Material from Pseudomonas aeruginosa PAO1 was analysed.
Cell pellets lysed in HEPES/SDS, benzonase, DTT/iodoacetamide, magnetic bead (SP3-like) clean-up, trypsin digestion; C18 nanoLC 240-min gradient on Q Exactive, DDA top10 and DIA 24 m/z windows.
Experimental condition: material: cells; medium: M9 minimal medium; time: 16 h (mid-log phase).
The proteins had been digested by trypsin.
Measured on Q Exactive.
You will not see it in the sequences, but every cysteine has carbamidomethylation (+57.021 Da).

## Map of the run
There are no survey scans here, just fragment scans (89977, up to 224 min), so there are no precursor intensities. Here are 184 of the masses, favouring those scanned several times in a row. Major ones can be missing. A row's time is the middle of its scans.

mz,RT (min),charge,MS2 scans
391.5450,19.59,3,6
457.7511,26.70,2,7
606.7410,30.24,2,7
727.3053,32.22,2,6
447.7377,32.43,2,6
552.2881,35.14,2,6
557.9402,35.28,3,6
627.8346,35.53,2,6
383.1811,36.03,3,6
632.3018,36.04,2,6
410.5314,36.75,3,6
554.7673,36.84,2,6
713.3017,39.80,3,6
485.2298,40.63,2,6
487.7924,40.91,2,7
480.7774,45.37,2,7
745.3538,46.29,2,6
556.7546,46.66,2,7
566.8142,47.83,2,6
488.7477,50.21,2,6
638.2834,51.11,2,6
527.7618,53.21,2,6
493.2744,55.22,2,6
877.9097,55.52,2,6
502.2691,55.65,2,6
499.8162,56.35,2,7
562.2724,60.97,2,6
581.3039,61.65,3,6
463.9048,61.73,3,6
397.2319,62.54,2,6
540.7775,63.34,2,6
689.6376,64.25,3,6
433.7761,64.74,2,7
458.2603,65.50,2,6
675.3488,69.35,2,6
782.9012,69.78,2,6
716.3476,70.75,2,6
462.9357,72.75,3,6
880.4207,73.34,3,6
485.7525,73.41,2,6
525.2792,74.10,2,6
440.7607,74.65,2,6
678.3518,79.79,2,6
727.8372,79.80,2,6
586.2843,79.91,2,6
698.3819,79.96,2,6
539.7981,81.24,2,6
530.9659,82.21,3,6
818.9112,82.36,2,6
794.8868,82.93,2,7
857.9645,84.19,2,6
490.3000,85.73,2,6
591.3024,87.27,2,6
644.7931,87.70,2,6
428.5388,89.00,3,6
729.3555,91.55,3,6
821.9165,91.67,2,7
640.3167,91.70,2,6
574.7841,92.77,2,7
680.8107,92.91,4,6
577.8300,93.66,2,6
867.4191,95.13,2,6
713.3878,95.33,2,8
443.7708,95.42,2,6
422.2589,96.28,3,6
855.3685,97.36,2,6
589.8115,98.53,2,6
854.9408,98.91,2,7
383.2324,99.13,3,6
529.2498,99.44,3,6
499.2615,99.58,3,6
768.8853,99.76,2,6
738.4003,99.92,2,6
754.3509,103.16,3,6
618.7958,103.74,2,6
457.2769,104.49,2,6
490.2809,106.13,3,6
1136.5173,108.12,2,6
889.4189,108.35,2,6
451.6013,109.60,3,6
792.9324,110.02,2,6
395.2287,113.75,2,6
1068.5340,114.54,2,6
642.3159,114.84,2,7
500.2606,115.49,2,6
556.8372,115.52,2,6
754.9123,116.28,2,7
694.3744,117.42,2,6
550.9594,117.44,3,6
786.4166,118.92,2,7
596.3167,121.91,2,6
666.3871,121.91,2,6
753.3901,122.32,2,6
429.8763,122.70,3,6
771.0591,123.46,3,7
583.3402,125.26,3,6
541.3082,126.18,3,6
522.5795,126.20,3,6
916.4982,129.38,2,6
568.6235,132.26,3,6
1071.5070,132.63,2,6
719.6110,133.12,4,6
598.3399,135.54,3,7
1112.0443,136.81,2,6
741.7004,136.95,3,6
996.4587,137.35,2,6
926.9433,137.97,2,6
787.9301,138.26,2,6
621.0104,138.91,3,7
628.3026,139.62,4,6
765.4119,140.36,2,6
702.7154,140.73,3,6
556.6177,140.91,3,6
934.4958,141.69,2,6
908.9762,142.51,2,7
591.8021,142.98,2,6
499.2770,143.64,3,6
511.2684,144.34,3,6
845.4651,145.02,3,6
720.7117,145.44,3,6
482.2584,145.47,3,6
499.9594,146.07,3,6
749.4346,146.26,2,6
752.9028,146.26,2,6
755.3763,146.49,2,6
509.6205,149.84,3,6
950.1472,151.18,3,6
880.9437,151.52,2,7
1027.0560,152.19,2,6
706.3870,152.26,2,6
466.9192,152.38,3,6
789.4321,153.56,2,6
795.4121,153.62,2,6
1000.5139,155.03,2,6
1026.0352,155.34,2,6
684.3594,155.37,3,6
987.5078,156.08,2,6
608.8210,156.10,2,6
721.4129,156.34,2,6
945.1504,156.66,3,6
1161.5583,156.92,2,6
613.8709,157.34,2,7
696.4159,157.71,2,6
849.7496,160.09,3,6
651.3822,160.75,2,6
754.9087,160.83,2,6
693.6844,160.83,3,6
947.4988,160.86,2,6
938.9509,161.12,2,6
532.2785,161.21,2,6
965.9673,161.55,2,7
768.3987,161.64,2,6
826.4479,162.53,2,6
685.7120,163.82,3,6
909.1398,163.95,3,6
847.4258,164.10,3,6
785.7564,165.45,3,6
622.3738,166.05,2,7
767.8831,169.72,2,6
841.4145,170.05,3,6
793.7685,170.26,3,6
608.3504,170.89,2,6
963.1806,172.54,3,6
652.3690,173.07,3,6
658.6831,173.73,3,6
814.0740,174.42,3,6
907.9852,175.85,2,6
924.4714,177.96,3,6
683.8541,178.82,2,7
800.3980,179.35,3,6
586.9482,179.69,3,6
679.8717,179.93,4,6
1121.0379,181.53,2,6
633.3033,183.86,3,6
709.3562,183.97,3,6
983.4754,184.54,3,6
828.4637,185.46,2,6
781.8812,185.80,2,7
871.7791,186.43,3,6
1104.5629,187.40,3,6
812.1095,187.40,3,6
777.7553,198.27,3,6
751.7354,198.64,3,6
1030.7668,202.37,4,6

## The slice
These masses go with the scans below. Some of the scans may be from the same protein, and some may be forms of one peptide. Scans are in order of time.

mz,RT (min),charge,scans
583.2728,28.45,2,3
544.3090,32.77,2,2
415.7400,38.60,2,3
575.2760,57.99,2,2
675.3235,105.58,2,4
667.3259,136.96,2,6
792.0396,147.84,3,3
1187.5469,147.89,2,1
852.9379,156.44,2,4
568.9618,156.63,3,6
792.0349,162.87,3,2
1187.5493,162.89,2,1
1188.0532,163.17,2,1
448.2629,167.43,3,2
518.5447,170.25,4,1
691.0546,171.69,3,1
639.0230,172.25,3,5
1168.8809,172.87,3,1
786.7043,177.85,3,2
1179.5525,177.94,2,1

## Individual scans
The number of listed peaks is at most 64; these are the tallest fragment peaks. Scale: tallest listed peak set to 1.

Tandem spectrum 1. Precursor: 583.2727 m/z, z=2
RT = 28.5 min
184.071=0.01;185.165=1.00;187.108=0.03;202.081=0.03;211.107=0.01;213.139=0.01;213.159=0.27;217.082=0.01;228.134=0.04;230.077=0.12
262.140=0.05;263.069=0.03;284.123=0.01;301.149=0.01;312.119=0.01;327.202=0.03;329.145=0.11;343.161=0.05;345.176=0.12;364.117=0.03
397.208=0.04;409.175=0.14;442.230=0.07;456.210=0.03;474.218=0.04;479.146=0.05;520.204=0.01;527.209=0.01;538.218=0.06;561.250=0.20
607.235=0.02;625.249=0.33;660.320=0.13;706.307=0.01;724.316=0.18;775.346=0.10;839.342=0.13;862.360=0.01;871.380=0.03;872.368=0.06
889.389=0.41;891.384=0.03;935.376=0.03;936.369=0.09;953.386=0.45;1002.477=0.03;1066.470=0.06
Sequence: VINDVSEM(+15.99)DK
Certainty: 99%
Alternative assignments: none in contention
From: Phosphoenolpyruvate synthase (ppsA, Q02KR1)
Peaks accounted for: 185.165 = a2; 187.108 = VS internal; 202.081 = ND-CO internal; 213.159 = b2; 217.082 = SE internal; 228.134 = IN internal; 230.077 = ND internal; 262.140 = y2; 263.069 = M(+15.99)D internal; 327.202 = b3; 329.145 = NDV internal; 343.161 = IND internal; 345.176 = y3-CH4SO; 364.117 = SEM(+15.99) internal; 409.175 = y3; 442.230 = b4; 474.218 = y4-CH4SO; 479.146 = SEM(+15.99)D internal; 520.204 = y4-H2O; 538.218 = y4; 561.250 = y5-CH4SO; 607.235 = y5-H2O; 625.249 = y5; 660.320 = y6-CH4SO; 706.307 = y6-H2O; 724.316 = y6; 775.346 = y7-CH4SO; 839.342 = y7; 889.389 = y8-CH4SO; 935.376 = y8-H2O; 936.369 = y8-NH3; 953.386 = y8; 1002.477 = y9-CH4SO; 1066.470 = y9

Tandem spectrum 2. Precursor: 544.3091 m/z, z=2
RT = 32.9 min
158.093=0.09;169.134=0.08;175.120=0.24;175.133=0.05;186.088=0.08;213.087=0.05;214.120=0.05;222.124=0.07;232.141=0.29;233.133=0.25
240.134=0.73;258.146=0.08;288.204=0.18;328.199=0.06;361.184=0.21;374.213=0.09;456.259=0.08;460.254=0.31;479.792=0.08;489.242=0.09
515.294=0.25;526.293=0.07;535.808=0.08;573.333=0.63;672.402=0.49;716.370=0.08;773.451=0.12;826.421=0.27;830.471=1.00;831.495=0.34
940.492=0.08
Sequence: EKGTVLVEGR
Certainty: 99%
Alternative assignments: none in contention
From: Phosphoenolpyruvate synthase (ppsA, Q02KR1)
Peaks accounted for: 158.093 = y1-NH3; 175.120 = y1; 232.141 = y2; 240.134 = b2-H2O; 258.146 = b2; 328.199 = y6-NH3(2+); 361.184 = y3; 460.254 = y4; 479.792 = y9(2+); 573.333 = y5; 672.402 = y6; 773.451 = y7; 830.471 = y8

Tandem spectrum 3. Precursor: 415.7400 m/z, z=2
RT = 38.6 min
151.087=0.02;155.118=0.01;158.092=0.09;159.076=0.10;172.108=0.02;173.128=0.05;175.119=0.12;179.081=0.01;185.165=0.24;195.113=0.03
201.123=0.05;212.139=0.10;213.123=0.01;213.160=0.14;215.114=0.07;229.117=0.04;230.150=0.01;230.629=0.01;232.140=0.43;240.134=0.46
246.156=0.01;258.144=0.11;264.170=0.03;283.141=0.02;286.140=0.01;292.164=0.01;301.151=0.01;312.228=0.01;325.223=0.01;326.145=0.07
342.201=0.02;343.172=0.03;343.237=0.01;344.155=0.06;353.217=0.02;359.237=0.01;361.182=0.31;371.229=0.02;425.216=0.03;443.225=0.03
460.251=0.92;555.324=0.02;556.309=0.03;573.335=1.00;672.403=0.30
Compared with scan 2, the neutral mass is about 257.14 Da lighter. The peaks in common include that scan's y1, y2, y3, y4, y5 and y6.
Sequence: GTVLVEGR
Certainty: 99%
Alternative assignments: none in contention
From: Phosphoenolpyruvate synthase (ppsA, Q02KR1)
Peaks accounted for: 158.092 = y1-NH3; 159.076 = b2; 173.128 = TV-CO internal; 175.119 = y1; 185.165 = VL-CO internal; 201.123 = TV internal; 213.160 = VL internal; 215.114 = y2-NH3; 229.117 = VE internal; 230.150 = a3; 230.629 = y4(2+); 232.140 = y2; 240.134 = b3-H2O; 258.144 = b3; 286.140 = VEG internal; 312.228 = VLV internal; 342.201 = LVE internal; 343.172 = y3-H2O; 344.155 = y3-NH3; 353.217 = b4-H2O; 361.182 = y3; 371.229 = b4; 443.225 = y4-NH3; 460.251 = y4; 555.324 = y5-H2O; 556.309 = y5-NH3; 573.335 = y5; 672.403 = y6

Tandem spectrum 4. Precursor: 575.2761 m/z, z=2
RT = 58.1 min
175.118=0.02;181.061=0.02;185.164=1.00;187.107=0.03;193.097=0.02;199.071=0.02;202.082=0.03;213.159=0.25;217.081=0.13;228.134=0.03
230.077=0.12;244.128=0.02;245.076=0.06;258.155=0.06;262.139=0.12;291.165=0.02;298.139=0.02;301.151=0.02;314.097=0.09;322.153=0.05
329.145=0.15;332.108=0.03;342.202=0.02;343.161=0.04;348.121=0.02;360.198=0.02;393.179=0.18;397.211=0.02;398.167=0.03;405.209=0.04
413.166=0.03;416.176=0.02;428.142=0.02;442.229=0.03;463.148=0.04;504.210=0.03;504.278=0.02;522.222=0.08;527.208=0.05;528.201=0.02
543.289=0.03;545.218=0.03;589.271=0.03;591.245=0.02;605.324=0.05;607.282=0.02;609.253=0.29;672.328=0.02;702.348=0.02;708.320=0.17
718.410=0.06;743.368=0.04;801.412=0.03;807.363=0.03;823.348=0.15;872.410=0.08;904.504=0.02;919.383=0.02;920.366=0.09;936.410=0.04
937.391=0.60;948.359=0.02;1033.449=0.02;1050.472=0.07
Relative to scan 1, this peptide measures about 15.99 Da lighter. The peaks in common include that scan's b2, b4 and y2. Shifted by that mass: scan 1's y3 to 393.179, y4 to 522.222, y5 to 609.253, y6 to 708.320, y7 to 823.348.
Sequence: VINDVSEMDK
Certainty: 99%
Alternative assignments: none in contention
From: Phosphoenolpyruvate synthase (ppsA, Q02KR1)
Peaks accounted for: 185.164 = a2; 187.107 = VS internal; 199.071 = SE-H2O internal; 202.082 = ND-CO internal; 213.159 = b2; 217.081 = SE internal; 228.134 = IN internal; 230.077 = ND internal; 244.128 = y2-H2O; 262.139 = y2; 329.145 = NDV internal; 343.161 = IND internal; 348.121 = SEM internal; 393.179 = y3; 416.176 = NDVS internal; 442.229 = b4; 463.148 = SEMD internal; 504.210 = y4-H2O; 522.222 = y4; 591.245 = y5-H2O; 609.253 = y5; 708.320 = y6; 823.348 = y7; 919.383 = y8-H2O; 920.366 = y8-NH3; 937.391 = y8; 1033.449 = y9-NH3; 1050.472 = y9
Probably co-isolated: DESVLTVNSGK [z=2] - 245.076 = b2; 291.165 = y3; 332.108 = b3; 405.209 = y4; 504.278 = y5; 605.324 = y6; 718.410 = y7; 904.504 = y9

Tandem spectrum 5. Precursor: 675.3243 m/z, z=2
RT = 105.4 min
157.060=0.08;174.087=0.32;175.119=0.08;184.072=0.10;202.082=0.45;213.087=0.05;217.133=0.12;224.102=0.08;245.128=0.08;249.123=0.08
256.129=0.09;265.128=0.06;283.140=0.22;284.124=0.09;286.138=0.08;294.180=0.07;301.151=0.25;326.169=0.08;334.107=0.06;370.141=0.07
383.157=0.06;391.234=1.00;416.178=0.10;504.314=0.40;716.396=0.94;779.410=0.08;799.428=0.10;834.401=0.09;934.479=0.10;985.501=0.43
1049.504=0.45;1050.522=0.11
Sequence: NSVDAM(+15.99)PDLPFK
Certainty: 99%
Alternative assignments: none in contention
From: Phosphoenolpyruvate synthase (ppsA, Q02KR1)
Peaks accounted for: 174.087 = a2; 184.072 = b2-H2O; 202.082 = b2; 213.087 = PD internal; 217.133 = PF-CO internal; 245.128 = PF internal; 283.140 = b3-H2O; 284.124 = b3-NH3; 286.138 = VDA internal; 294.180 = y2; 301.151 = b3; 326.169 = PDL internal; 334.107 = DAM(+15.99) internal; 391.234 = y3; 416.178 = b4; 504.314 = y4; 716.396 = y6; 934.479 = y8; 985.501 = y9-CH4SO; 1049.504 = y9

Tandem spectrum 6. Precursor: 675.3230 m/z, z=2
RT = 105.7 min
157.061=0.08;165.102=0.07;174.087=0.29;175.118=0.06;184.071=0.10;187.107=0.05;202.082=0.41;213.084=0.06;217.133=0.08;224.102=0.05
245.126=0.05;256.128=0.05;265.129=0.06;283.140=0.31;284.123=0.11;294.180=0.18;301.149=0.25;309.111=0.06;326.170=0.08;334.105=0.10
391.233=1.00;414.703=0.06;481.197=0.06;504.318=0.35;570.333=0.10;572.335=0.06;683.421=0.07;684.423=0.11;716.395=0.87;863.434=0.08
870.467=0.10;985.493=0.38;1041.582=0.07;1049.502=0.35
The same precursor as scan 5 and at about the same time. The peaks in common include that scan's b2, b3, y2, y3, y4, y6 and y9.
Sequence: NSVDAM(+15.99)PDLPFK
Certainty: 99%
Alternative assignments: none in contention
From: Phosphoenolpyruvate synthase (ppsA, Q02KR1)
Peaks accounted for: 174.087 = a2; 184.071 = b2-H2O; 187.107 = SV internal; 202.082 = b2; 217.133 = PF-CO internal; 245.126 = PF internal; 283.140 = b3-H2O; 284.123 = b3-NH3; 294.180 = y2; 301.149 = b3; 326.170 = PDL internal; 334.105 = DAM(+15.99) internal; 391.233 = y3; 504.318 = y4; 716.395 = y6; 863.434 = y7; 870.467 = y8-CH4SO; 985.493 = y9-CH4SO; 1049.502 = y9

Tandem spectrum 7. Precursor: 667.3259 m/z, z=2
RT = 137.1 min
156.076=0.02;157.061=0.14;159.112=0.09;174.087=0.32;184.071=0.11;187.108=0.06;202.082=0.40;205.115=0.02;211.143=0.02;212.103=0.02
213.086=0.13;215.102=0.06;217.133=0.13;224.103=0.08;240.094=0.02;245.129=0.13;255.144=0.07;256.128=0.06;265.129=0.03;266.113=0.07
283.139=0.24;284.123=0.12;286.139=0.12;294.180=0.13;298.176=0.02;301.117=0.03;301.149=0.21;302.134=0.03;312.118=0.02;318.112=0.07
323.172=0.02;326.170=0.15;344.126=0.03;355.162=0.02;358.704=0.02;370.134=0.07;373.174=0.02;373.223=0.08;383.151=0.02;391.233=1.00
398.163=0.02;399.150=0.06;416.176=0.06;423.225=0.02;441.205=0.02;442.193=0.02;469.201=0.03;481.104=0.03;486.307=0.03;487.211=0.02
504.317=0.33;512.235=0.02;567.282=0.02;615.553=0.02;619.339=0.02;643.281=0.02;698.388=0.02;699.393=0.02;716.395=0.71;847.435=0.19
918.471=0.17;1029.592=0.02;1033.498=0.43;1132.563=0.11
Compared with scan 6, the neutral mass is about 15.99 Da lighter. The peaks in common include that scan's b2, b3, y2, y3, y4 and y6. Shifted by that mass: scan 6's y7 to 847.435, y9 to 1033.498.
Sequence: NSVDAMPDLPFK
Certainty: 99%
Alternative assignments: none in contention
From: Phosphoenolpyruvate synthase (ppsA, Q02KR1)
Peaks accounted for: 159.112 = SV-CO internal; 174.087 = a2; 184.071 = b2-H2O; 187.108 = SV internal; 202.082 = b2; 211.143 = LP internal; 213.086 = PD internal; 215.102 = VD internal; 217.133 = PF-CO internal; 245.129 = PF internal; 283.139 = b3-H2O; 284.123 = b3-NH3; 286.139 = VDA internal; 294.180 = y2; 301.149 = b3; 302.134 = SVD internal; 318.112 = DAM internal; 326.170 = PDL internal; 344.126 = MPD internal; 358.704 = y6(2+); 373.223 = y3-H2O; 391.233 = y3; 398.163 = b4-H2O; 399.150 = b4-NH3; 416.176 = b4; 423.225 = PDLP internal; 469.201 = b5-H2O; 486.307 = y4-H2O; 487.211 = b5; 504.317 = y4; 619.339 = y5; 698.388 = y6-H2O; 716.395 = y6; 847.435 = y7; 918.471 = y8; 1033.498 = y9; 1132.563 = y10

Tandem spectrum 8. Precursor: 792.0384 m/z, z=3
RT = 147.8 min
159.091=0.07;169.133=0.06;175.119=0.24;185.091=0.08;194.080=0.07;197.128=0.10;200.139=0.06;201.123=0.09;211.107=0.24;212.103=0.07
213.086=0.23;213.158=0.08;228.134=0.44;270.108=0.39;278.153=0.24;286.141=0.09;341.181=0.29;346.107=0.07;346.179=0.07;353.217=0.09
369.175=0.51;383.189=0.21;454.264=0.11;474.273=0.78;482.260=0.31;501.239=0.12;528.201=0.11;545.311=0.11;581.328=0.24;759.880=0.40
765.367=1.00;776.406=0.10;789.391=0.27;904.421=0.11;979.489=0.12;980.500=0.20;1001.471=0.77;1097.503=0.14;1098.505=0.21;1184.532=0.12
Sequence: VQPGDVLVSDM(+15.99)TDPDWEPVMK
Certainty: 90%
Alternative assignments: none in contention
From: Phosphoenolpyruvate synthase (ppsA, Q02KR1)
Peaks accounted for: 159.091 = immonium W; 200.139 = a2; 211.107 = b2-NH3; 228.134 = b2; 270.108 = PGD internal; 278.153 = y2; 369.175 = PGDV internal; 474.273 = y4; 482.260 = PGDVL internal; 501.239 = y8(2+); 581.328 = PGDVLV internal; 789.391 = y6; 904.421 = y7; 1001.471 = y8

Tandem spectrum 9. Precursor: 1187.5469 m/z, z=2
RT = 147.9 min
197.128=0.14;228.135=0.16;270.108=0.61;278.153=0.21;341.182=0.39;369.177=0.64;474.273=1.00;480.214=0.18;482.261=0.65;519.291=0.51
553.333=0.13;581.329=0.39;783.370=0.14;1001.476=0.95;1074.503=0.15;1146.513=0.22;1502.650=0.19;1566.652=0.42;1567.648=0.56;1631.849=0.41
Same neutral mass as scan 8, in a different charge state and at about the same time. Recurring here: that scan's b2, y2, y4 and y8.
Sequence: VQPGDVLVSDM(+15.99)TDPDWEPVMK
Certainty: 90%
Alternative assignments: none in contention
From: Phosphoenolpyruvate synthase (ppsA, Q02KR1)
Peaks accounted for: 228.135 = b2; 270.108 = PGD internal; 278.153 = y2; 369.177 = PGDV internal; 474.273 = y4; 480.214 = b5-NH3; 482.261 = PGDVL internal; 581.329 = PGDVLV internal; 1001.476 = y8; 1502.650 = y13-CH4SO; 1566.652 = y13; 1567.648 = y13 iso1

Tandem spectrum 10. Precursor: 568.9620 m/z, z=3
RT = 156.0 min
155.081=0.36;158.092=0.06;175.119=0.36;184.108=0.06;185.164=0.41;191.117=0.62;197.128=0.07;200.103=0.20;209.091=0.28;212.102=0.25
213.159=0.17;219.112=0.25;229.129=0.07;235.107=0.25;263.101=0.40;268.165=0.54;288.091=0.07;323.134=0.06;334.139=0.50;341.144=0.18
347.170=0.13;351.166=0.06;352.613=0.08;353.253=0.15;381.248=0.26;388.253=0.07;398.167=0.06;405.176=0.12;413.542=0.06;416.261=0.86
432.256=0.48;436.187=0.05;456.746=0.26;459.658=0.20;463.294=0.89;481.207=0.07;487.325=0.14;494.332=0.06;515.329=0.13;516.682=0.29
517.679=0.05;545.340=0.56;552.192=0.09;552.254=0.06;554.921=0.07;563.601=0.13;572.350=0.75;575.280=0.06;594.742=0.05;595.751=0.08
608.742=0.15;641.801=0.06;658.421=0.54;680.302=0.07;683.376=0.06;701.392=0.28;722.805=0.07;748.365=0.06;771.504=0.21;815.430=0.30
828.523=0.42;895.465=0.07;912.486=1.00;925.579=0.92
Sequence: AFDFAQLPNEGVGLAR
Certainty: 99%
Alternative assignments: none in contention
From: Phosphoenolpyruvate synthase (ppsA, Q02KR1)
Peaks accounted for: 158.092 = y1-NH3; 175.119 = y1; 191.117 = a2; 219.112 = b2; 229.129 = y2-NH3; 323.134 = PNE-H2O internal; 334.139 = b3; 341.144 = PNE internal; 347.170 = FAQ internal; 398.167 = PNEG internal; 416.261 = y4; 456.746 = y9(2+); 481.207 = b4; 515.329 = y5; 572.350 = y6; 680.302 = b6; 683.376 = y7-H2O; 701.392 = y7; 815.430 = y8; 895.465 = y9-NH3; 912.486 = y9

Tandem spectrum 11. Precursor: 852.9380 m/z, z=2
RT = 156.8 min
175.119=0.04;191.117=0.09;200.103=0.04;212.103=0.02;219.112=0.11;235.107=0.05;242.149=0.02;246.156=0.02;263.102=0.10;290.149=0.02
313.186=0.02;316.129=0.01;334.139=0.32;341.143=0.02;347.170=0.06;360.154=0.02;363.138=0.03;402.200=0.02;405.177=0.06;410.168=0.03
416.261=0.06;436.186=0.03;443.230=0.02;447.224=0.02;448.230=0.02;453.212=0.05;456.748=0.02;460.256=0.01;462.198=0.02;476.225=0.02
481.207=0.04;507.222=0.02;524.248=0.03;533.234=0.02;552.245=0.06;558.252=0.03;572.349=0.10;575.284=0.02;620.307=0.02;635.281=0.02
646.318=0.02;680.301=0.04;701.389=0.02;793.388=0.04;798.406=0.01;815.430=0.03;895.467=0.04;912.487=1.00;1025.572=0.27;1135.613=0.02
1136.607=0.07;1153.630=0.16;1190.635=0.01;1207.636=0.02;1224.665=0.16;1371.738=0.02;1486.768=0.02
Same neutral mass as scan 10, at another charge. The peaks in common include that scan's b6, y1, y4, y6, y7, y8, y9 and y9(2+).
Sequence: AFDFAQLPNEGVGLAR
Certainty: 99%
Alternative assignments: none in contention
From: Phosphoenolpyruvate synthase (ppsA, Q02KR1)
Peaks accounted for: 175.119 = y1; 191.117 = a2; 200.103 = AQ internal; 212.103 = PN internal; 219.112 = b2; 235.107 = FD-CO internal; 242.149 = QL internal; 246.156 = y2; 263.102 = FD internal; 313.186 = AQL internal; 316.129 = b3-H2O; 334.139 = b3; 341.143 = PNE internal; 347.170 = FAQ internal; 410.168 = FDF internal; 416.261 = y4; 448.230 = y9-NH3(2+); 453.212 = a4; 456.748 = y9(2+); 460.256 = FAQL internal; 462.198 = DFAQ internal; 481.207 = b4; 524.248 = a5; 552.245 = b5; 572.349 = y6; 680.301 = b6; 701.389 = y7; 793.388 = b7; 798.406 = y8-NH3; 815.430 = y8; 895.467 = y9-NH3; 912.487 = y9; 1025.572 = y10; 1135.613 = y11-H2O; 1136.607 = y11-NH3; 1153.630 = y11; 1207.636 = y12-NH3; 1224.665 = y12; 1371.738 = y13; 1486.768 = y14

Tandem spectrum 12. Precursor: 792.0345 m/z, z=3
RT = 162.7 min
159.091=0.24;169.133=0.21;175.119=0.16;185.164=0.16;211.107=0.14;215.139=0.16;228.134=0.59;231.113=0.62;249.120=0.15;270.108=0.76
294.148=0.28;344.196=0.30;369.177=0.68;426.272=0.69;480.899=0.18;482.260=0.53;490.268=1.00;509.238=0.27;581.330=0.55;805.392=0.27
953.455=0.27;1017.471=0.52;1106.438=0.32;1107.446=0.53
Sequence: VQPGDVLVSDMTDPDWEPVM(+15.99)K
Certainty: 90%
Alternative assignments: none in contention
From: Phosphoenolpyruvate synthase (ppsA, Q02KR1)
Peaks accounted for: 159.091 = immonium W; 211.107 = b2-NH3; 228.134 = b2; 270.108 = PGD internal; 294.148 = y2; 369.177 = PGDV internal; 426.272 = y4-CH4SO; 482.260 = PGDVL internal; 490.268 = y4; 509.238 = y8(2+); 581.330 = PGDVLV internal; 805.392 = y6; 1017.471 = y8

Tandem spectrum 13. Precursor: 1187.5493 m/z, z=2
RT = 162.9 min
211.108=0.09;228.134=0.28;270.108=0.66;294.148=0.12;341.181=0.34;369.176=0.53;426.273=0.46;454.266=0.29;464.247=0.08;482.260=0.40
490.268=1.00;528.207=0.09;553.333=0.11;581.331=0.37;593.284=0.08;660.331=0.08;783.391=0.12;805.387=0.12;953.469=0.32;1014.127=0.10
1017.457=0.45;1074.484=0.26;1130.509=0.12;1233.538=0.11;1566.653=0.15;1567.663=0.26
The same neutral mass as scan 12, in a different charge state and at about the same time. Shared peaks include scan 12's b2, y2, y4, y6 and y8.
Sequence: VQPGDVLVSDMTDPDWEPVM(+15.99)K
Certainty: 90%
Alternative assignments: none in contention
From: Phosphoenolpyruvate synthase (ppsA, Q02KR1)
Peaks accounted for: 211.108 = b2-NH3; 228.134 = b2; 270.108 = PGD internal; 294.148 = y2; 369.176 = PGDV internal; 426.273 = y4-CH4SO; 482.260 = PGDVL internal; 490.268 = y4; 528.207 = PDWE internal; 581.331 = PGDVLV internal; 805.387 = y6; 953.469 = y8-CH4SO; 1017.457 = y8; 1233.538 = y10; 1566.653 = y13; 1567.663 = y13 iso1

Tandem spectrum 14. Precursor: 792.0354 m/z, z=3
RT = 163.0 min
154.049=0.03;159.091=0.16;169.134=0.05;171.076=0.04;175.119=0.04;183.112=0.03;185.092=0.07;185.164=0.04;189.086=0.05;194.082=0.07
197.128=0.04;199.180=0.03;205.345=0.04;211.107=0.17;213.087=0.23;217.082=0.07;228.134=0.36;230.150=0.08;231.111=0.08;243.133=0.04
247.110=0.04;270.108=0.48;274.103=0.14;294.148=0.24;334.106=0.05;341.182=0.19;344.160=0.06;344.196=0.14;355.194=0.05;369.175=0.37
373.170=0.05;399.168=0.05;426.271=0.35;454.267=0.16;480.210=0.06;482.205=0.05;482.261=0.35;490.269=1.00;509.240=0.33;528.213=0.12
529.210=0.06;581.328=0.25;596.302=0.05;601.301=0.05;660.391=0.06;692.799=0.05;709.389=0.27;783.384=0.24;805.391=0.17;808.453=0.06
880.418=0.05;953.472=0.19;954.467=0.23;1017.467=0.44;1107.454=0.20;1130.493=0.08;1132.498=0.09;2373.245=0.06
The same neutral mass as scan 13, in a different charge state and at about the same time. The peaks in common include scan 13's b2, y2, y4, y6 and y8.
Sequence: VQPGDVLVSDMTDPDWEPVM(+15.99)K
Certainty: 90%
Alternative assignments: none in contention
From: Phosphoenolpyruvate synthase (ppsA, Q02KR1)
Peaks accounted for: 159.091 = immonium W; 169.134 = PV-CO internal; 185.092 = DP-CO internal; 189.086 = TD-CO internal; 197.128 = PV internal; 211.107 = b2-NH3; 213.087 = DP internal; 217.082 = TD internal; 228.134 = b2; 230.150 = y2-CH4SO; 247.110 = VM(+15.99) internal; 270.108 = PGD internal; 294.148 = y2; 334.106 = SDM internal; 369.175 = PGDV internal; 399.168 = PDW internal; 426.271 = y4-CH4SO; 480.210 = b5-NH3; 482.261 = PGDVL internal; 490.269 = y4; 509.240 = y8(2+); 581.328 = PGDVLV internal; 596.302 = b6; 601.301 = y5-H2O; 709.389 = b7; 805.391 = y6; 808.453 = b8; 953.472 = y8-CH4SO; 954.467 = y8-CH4SO iso1; 1017.467 = y8; 1132.498 = y9

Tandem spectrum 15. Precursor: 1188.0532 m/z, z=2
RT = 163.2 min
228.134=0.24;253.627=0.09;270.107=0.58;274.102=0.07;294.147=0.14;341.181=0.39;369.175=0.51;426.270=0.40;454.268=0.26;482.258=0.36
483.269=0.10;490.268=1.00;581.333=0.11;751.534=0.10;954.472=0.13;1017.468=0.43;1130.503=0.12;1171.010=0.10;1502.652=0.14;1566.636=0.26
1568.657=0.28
Sequence: VQPGDVLVSDMTDPDWEPVM(+15.99)K via the M+1 peak
Certainty: 90%
Alternative assignments: none in contention
From: Phosphoenolpyruvate synthase (ppsA, Q02KR1)
Peaks accounted for: 228.134 = b2; 270.107 = PGD internal; 294.147 = y2; 369.175 = PGDV internal; 426.270 = y4-CH4SO; 482.258 = PGDVL internal; 490.268 = y4; 1017.468 = y8; 1502.652 = y13-CH4SO; 1566.636 = y13

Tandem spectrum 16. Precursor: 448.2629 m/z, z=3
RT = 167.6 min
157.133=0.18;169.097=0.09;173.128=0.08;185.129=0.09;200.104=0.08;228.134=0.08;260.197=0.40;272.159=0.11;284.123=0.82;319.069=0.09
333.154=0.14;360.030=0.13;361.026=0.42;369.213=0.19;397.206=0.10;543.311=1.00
Sequence: ALLNFAGLPADIK
Certainty: 90%
Alternative assignments: none in contention
From: Phosphoenolpyruvate synthase (ppsA, Q02KR1)
Peaks accounted for: 157.133 = a2; 169.097 = PA internal; 185.129 = b2; 228.134 = LN internal; 260.197 = y2; 272.159 = y5(2+); 284.123 = PAD internal; 333.154 = NFA internal; 397.206 = LPAD internal; 543.311 = y5

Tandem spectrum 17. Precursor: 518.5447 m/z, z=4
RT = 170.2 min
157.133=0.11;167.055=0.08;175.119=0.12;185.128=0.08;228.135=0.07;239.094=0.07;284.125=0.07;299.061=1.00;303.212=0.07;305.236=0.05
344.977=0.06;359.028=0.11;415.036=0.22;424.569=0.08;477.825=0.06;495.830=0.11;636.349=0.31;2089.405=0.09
Sequence: ALLNFAGLPADIKESVEKR
Certainty: 60%
Alternative assignments: none in contention
From: Phosphoenolpyruvate synthase (ppsA, Q02KR1), if the peptide is right
Peaks accounted for: 157.133 = a2; 175.119 = y1; 185.128 = b2; 284.125 = PAD internal; 303.212 = y2; 424.569 = y11(3+); 636.349 = y11(2+)

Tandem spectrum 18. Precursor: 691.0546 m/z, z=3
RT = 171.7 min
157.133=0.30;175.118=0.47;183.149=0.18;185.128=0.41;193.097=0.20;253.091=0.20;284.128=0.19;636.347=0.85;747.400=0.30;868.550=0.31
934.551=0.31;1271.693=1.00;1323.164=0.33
Against scan 16, this peptide measures about 728.38 Da heavier. The peaks in common include scan 16's b2. Moved by the same mass, divided by the ion's charge: scan 16's y5 to 1271.693 (y11 here), y5(2+) to 636.347 (y11(2+) here).
Sequence: ALLNFAGLPADIKESVEKR
Certainty: 60%
Alternative assignments: none in contention
From: Phosphoenolpyruvate synthase (ppsA, Q02KR1), if the peptide is right
Peaks accounted for: 157.133 = a2; 175.118 = y1; 185.128 = b2; 636.347 = y11(2+); 747.400 = y6; 1271.693 = y11

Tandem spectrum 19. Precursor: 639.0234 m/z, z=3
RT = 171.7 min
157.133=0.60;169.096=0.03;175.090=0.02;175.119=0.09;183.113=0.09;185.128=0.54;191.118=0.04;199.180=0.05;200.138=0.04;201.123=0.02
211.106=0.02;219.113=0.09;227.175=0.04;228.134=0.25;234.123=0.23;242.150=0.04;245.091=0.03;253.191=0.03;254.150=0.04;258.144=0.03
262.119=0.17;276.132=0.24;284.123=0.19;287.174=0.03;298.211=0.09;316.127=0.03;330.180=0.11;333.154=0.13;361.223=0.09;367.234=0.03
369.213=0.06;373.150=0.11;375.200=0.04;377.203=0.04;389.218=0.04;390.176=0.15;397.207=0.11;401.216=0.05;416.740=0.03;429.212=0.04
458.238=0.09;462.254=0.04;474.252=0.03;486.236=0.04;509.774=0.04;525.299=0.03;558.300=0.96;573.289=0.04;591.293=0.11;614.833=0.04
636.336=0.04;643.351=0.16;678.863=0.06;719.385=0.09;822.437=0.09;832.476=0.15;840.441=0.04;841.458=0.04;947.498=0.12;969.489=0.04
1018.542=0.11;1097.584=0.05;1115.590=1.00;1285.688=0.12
Relative to scan 16, the neutral mass is about 572.28 Da heavier. Recurring here: that scan's b2. Moved by the same mass, divided by the ion's charge: scan 16's y2 to 832.476 (y7 here), y5 to 1115.590 (y10 here), y5(2+) to 558.300 (y10(2+) here).
Sequence: ALLNFAGLPADIKESVEK
Certainty: 99%
Alternative assignments: none in contention
From: Phosphoenolpyruvate synthase (ppsA, Q02KR1)
Peaks accounted for: 157.133 = a2; 169.096 = PA internal; 185.128 = b2; 191.118 = FA-CO internal; 199.180 = LL-CO internal; 200.138 = LN-CO internal; 219.113 = FA internal; 227.175 = LL internal; 228.134 = LN internal; 234.123 = NF-CO internal; 242.150 = AGL internal; 258.144 = y2-H2O; 262.119 = NF internal; 276.132 = FAG internal; 284.123 = PAD internal; 298.211 = b3; 333.154 = NFA internal; 375.200 = LNF internal; 389.218 = FAGL internal; 390.176 = NFAG internal; 397.207 = LPAD internal; 416.740 = y7(2+); 462.254 = y4; 474.252 = y8(2+); 509.774 = y9(2+); 525.299 = PADIK internal; 558.300 = y10(2+); 573.289 = y5-H2O; 591.293 = y5; 614.833 = y11(2+); 643.351 = y12(2+); 678.863 = y13(2+); 719.385 = y6; 832.476 = y7; 947.498 = y8; 1018.542 = y9; 1097.584 = y10-H2O; 1115.590 = y10; 1285.688 = y12

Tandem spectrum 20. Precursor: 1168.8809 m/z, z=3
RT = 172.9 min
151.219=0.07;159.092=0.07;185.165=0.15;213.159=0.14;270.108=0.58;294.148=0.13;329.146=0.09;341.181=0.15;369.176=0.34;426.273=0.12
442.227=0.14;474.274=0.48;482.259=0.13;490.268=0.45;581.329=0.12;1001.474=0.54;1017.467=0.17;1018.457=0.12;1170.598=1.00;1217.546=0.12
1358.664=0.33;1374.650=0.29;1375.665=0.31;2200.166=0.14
Sequence: VINDVSEM(+15.99)DKVQPGDVLVSDMTDPDWEPVMK
Certainty: 40%
Alternative assignments: VINDVSEMDKVQPGDVLVSDM(+15.99)TDPDWEPVMK (prob. 15%)
From: Phosphoenolpyruvate synthase (ppsA, Q02KR1), if the peptide is right
Peaks accounted for (first sequence): 159.092 = immonium W; 185.165 = a2; 213.159 = b2; 270.108 = PGD internal; 329.146 = NDV internal; 369.176 = PGDV internal; 442.227 = b4; 474.274 = y4; 482.259 = PGDVL internal; 581.329 = PGDVLV internal; 1001.474 = y8; 1017.467 = y18(2+); 1217.546 = y10; 1374.650 = b12; 1375.665 = b12 iso1

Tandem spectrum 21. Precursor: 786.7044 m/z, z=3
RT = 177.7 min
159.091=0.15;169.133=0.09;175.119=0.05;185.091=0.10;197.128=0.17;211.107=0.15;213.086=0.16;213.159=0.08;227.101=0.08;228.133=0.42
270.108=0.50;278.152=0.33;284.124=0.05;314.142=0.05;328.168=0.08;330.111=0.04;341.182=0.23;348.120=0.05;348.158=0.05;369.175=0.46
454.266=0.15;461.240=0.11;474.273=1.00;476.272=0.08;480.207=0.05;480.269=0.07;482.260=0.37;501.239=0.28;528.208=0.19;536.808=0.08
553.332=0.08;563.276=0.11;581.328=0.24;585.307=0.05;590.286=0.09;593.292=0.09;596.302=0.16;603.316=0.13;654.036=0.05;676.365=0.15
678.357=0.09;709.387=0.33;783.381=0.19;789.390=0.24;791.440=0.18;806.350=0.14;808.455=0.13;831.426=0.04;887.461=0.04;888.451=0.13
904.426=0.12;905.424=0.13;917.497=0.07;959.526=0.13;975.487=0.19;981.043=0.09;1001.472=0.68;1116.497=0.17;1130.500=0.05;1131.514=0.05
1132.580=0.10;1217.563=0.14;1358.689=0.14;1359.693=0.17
Against scan 9, the neutral mass is about 15.99 Da lighter. Shared peaks include that scan's b2, y2, y4 and y8.
Sequence: VQPGDVLVSDMTDPDWEPVMK
Certainty: 99%
Alternative assignments: none in contention
From: Phosphoenolpyruvate synthase (ppsA, Q02KR1)
Peaks accounted for: 159.091 = immonium W; 169.133 = PV-CO internal; 185.091 = DP-CO internal; 197.128 = PV internal; 211.107 = b2-NH3; 213.086 = DP internal; 213.159 = VL internal; 227.101 = EP internal; 228.133 = b2; 270.108 = PGD internal; 278.152 = y2; 328.168 = PVM internal; 330.111 = DMT-H2O internal; 348.120 = DMT internal; 369.175 = PGDV internal; 474.273 = y4; 480.207 = b5-NH3; 482.260 = PGDVL internal; 501.239 = y8(2+); 528.208 = PDWE internal; 581.328 = PGDVLV internal; 585.307 = y5-H2O; 596.302 = b6; 603.316 = y5; 709.387 = b7; 789.390 = y6; 808.455 = b8; 904.426 = y7; 905.424 = y7 iso1; 1001.472 = y8; 1116.497 = y9

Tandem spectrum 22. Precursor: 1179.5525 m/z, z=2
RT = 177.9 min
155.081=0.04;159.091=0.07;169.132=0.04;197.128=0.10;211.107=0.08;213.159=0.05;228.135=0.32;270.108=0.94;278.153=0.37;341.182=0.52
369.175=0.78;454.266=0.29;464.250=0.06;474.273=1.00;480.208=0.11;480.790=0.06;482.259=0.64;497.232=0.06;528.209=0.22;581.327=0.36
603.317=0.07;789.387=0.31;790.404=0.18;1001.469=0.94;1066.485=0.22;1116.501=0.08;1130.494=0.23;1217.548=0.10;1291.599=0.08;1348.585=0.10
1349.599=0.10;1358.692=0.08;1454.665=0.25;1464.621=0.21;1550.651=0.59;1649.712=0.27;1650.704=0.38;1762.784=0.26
Same neutral mass as scan 21, in a different charge state and at about the same time. The peaks in common include scan 21's b2, y2, y4, y5, y6, y8 and y9.
Sequence: VQPGDVLVSDMTDPDWEPVMK
Certainty: 99%
Alternative assignments: none in contention
From: Phosphoenolpyruvate synthase (ppsA, Q02KR1)
Peaks accounted for: 155.081 = PG internal; 159.091 = immonium W; 169.132 = PV-CO internal; 197.128 = PV internal; 211.107 = b2-NH3; 213.159 = VL internal; 228.135 = b2; 270.108 = PGD internal; 278.153 = y2; 369.175 = PGDV internal; 474.273 = y4; 480.208 = b5-NH3; 482.259 = PGDVL internal; 497.232 = b5; 528.209 = PDWE internal; 581.327 = PGDVLV internal; 603.317 = y5; 789.387 = y6; 1001.469 = y8; 1116.501 = y9; 1217.548 = y10; 1348.585 = y11; 1349.599 = y11 iso1; 1454.665 = b14; 1550.651 = y13; 1649.712 = y14; 1650.704 = y14 iso1; 1762.784 = y15

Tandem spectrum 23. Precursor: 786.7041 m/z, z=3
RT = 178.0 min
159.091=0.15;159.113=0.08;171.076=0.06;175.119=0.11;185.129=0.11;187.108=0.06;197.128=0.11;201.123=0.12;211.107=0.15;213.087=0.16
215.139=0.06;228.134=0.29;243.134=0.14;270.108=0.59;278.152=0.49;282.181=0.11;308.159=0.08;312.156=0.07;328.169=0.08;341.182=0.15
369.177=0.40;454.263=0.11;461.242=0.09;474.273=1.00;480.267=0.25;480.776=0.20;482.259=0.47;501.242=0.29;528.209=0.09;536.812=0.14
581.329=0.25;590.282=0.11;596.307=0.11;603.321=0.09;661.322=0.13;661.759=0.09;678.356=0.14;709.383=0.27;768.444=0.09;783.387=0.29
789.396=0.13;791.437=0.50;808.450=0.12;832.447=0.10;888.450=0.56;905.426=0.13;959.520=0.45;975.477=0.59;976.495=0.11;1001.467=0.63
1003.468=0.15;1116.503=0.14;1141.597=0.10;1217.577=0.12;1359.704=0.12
The same neutral mass as scan 22, in a different charge state and at about the same time. The peaks in common include that scan's b2, y2, y4, y5, y6, y8 and y9.
Sequence: VQPGDVLVSDMTDPDWEPVMK
Certainty: 99%
Alternative assignments: none in contention
From: Phosphoenolpyruvate synthase (ppsA, Q02KR1)
Peaks accounted for: 159.091 = immonium W; 211.107 = b2-NH3; 228.134 = b2; 270.108 = PGD internal; 278.152 = y2; 308.159 = b3-NH3; 328.169 = PVM internal; 369.177 = PGDV internal; 474.273 = y4; 482.259 = PGDVL internal; 501.242 = y8(2+); 528.209 = PDWE internal; 581.329 = PGDVLV internal; 596.307 = b6; 603.321 = y5; 709.383 = b7; 789.396 = y6; 791.437 = b8-NH3; 808.450 = b8; 1001.467 = y8; 1116.503 = y9

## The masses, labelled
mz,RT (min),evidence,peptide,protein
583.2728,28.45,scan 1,VINDVSEM(+15.99)DK,ppsA
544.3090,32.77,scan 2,EKGTVLVEGR,ppsA
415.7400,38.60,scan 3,GTVLVEGR,ppsA
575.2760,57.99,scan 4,VINDVSEMDK,ppsA
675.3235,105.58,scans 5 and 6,NSVDAM(+15.99)PDLPFK,ppsA
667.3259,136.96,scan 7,NSVDAMPDLPFK,ppsA
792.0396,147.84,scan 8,VQPGDVLVSDM(+15.99)TDPDWEPVMK,ppsA
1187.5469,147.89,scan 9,VQPGDVLVSDM(+15.99)TDPDWEPVMK,ppsA
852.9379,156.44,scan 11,AFDFAQLPNEGVGLAR,ppsA
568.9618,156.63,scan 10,AFDFAQLPNEGVGLAR,ppsA
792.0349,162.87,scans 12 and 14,VQPGDVLVSDMTDPDWEPVM(+15.99)K,ppsA
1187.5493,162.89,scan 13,VQPGDVLVSDMTDPDWEPVM(+15.99)K,ppsA
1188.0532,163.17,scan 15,VQPGDVLVSDMTDPDWEPVM(+15.99)K via the M+1 peak,ppsA
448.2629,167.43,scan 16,ALLNFAGLPADIK,ppsA
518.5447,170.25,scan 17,ALLNFAGLPADIKESVEKR (uncertain),"ppsA, if the peptide is right"
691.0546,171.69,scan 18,ALLNFAGLPADIKESVEKR (uncertain),"ppsA, if the peptide is right"
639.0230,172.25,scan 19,ALLNFAGLPADIKESVEK,ppsA
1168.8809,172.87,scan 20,VINDVSEM(+15.99)DKVQPGDVLVSDMTDPDWEPVMK (only a guess),"ppsA, if the peptide is right"
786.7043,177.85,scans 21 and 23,VQPGDVLVSDMTDPDWEPVMK,ppsA
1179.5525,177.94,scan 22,VQPGDVLVSDMTDPDWEPVMK,ppsA

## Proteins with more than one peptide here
- Scans 1, 2, 3, 4, 5, 6, 7, 8, 9, 10, 11, 12, 13, 14, 15, 16, 19, 21, 22 and 23: 8 peptides of Phosphoenolpyruvate synthase (ppsA, Q02KR1). These scans cover residues 351-360, 373-403, 471-482, 493-508 and 523-540 of its 791 residues. Scans 17, 18 and 20 may belong here too.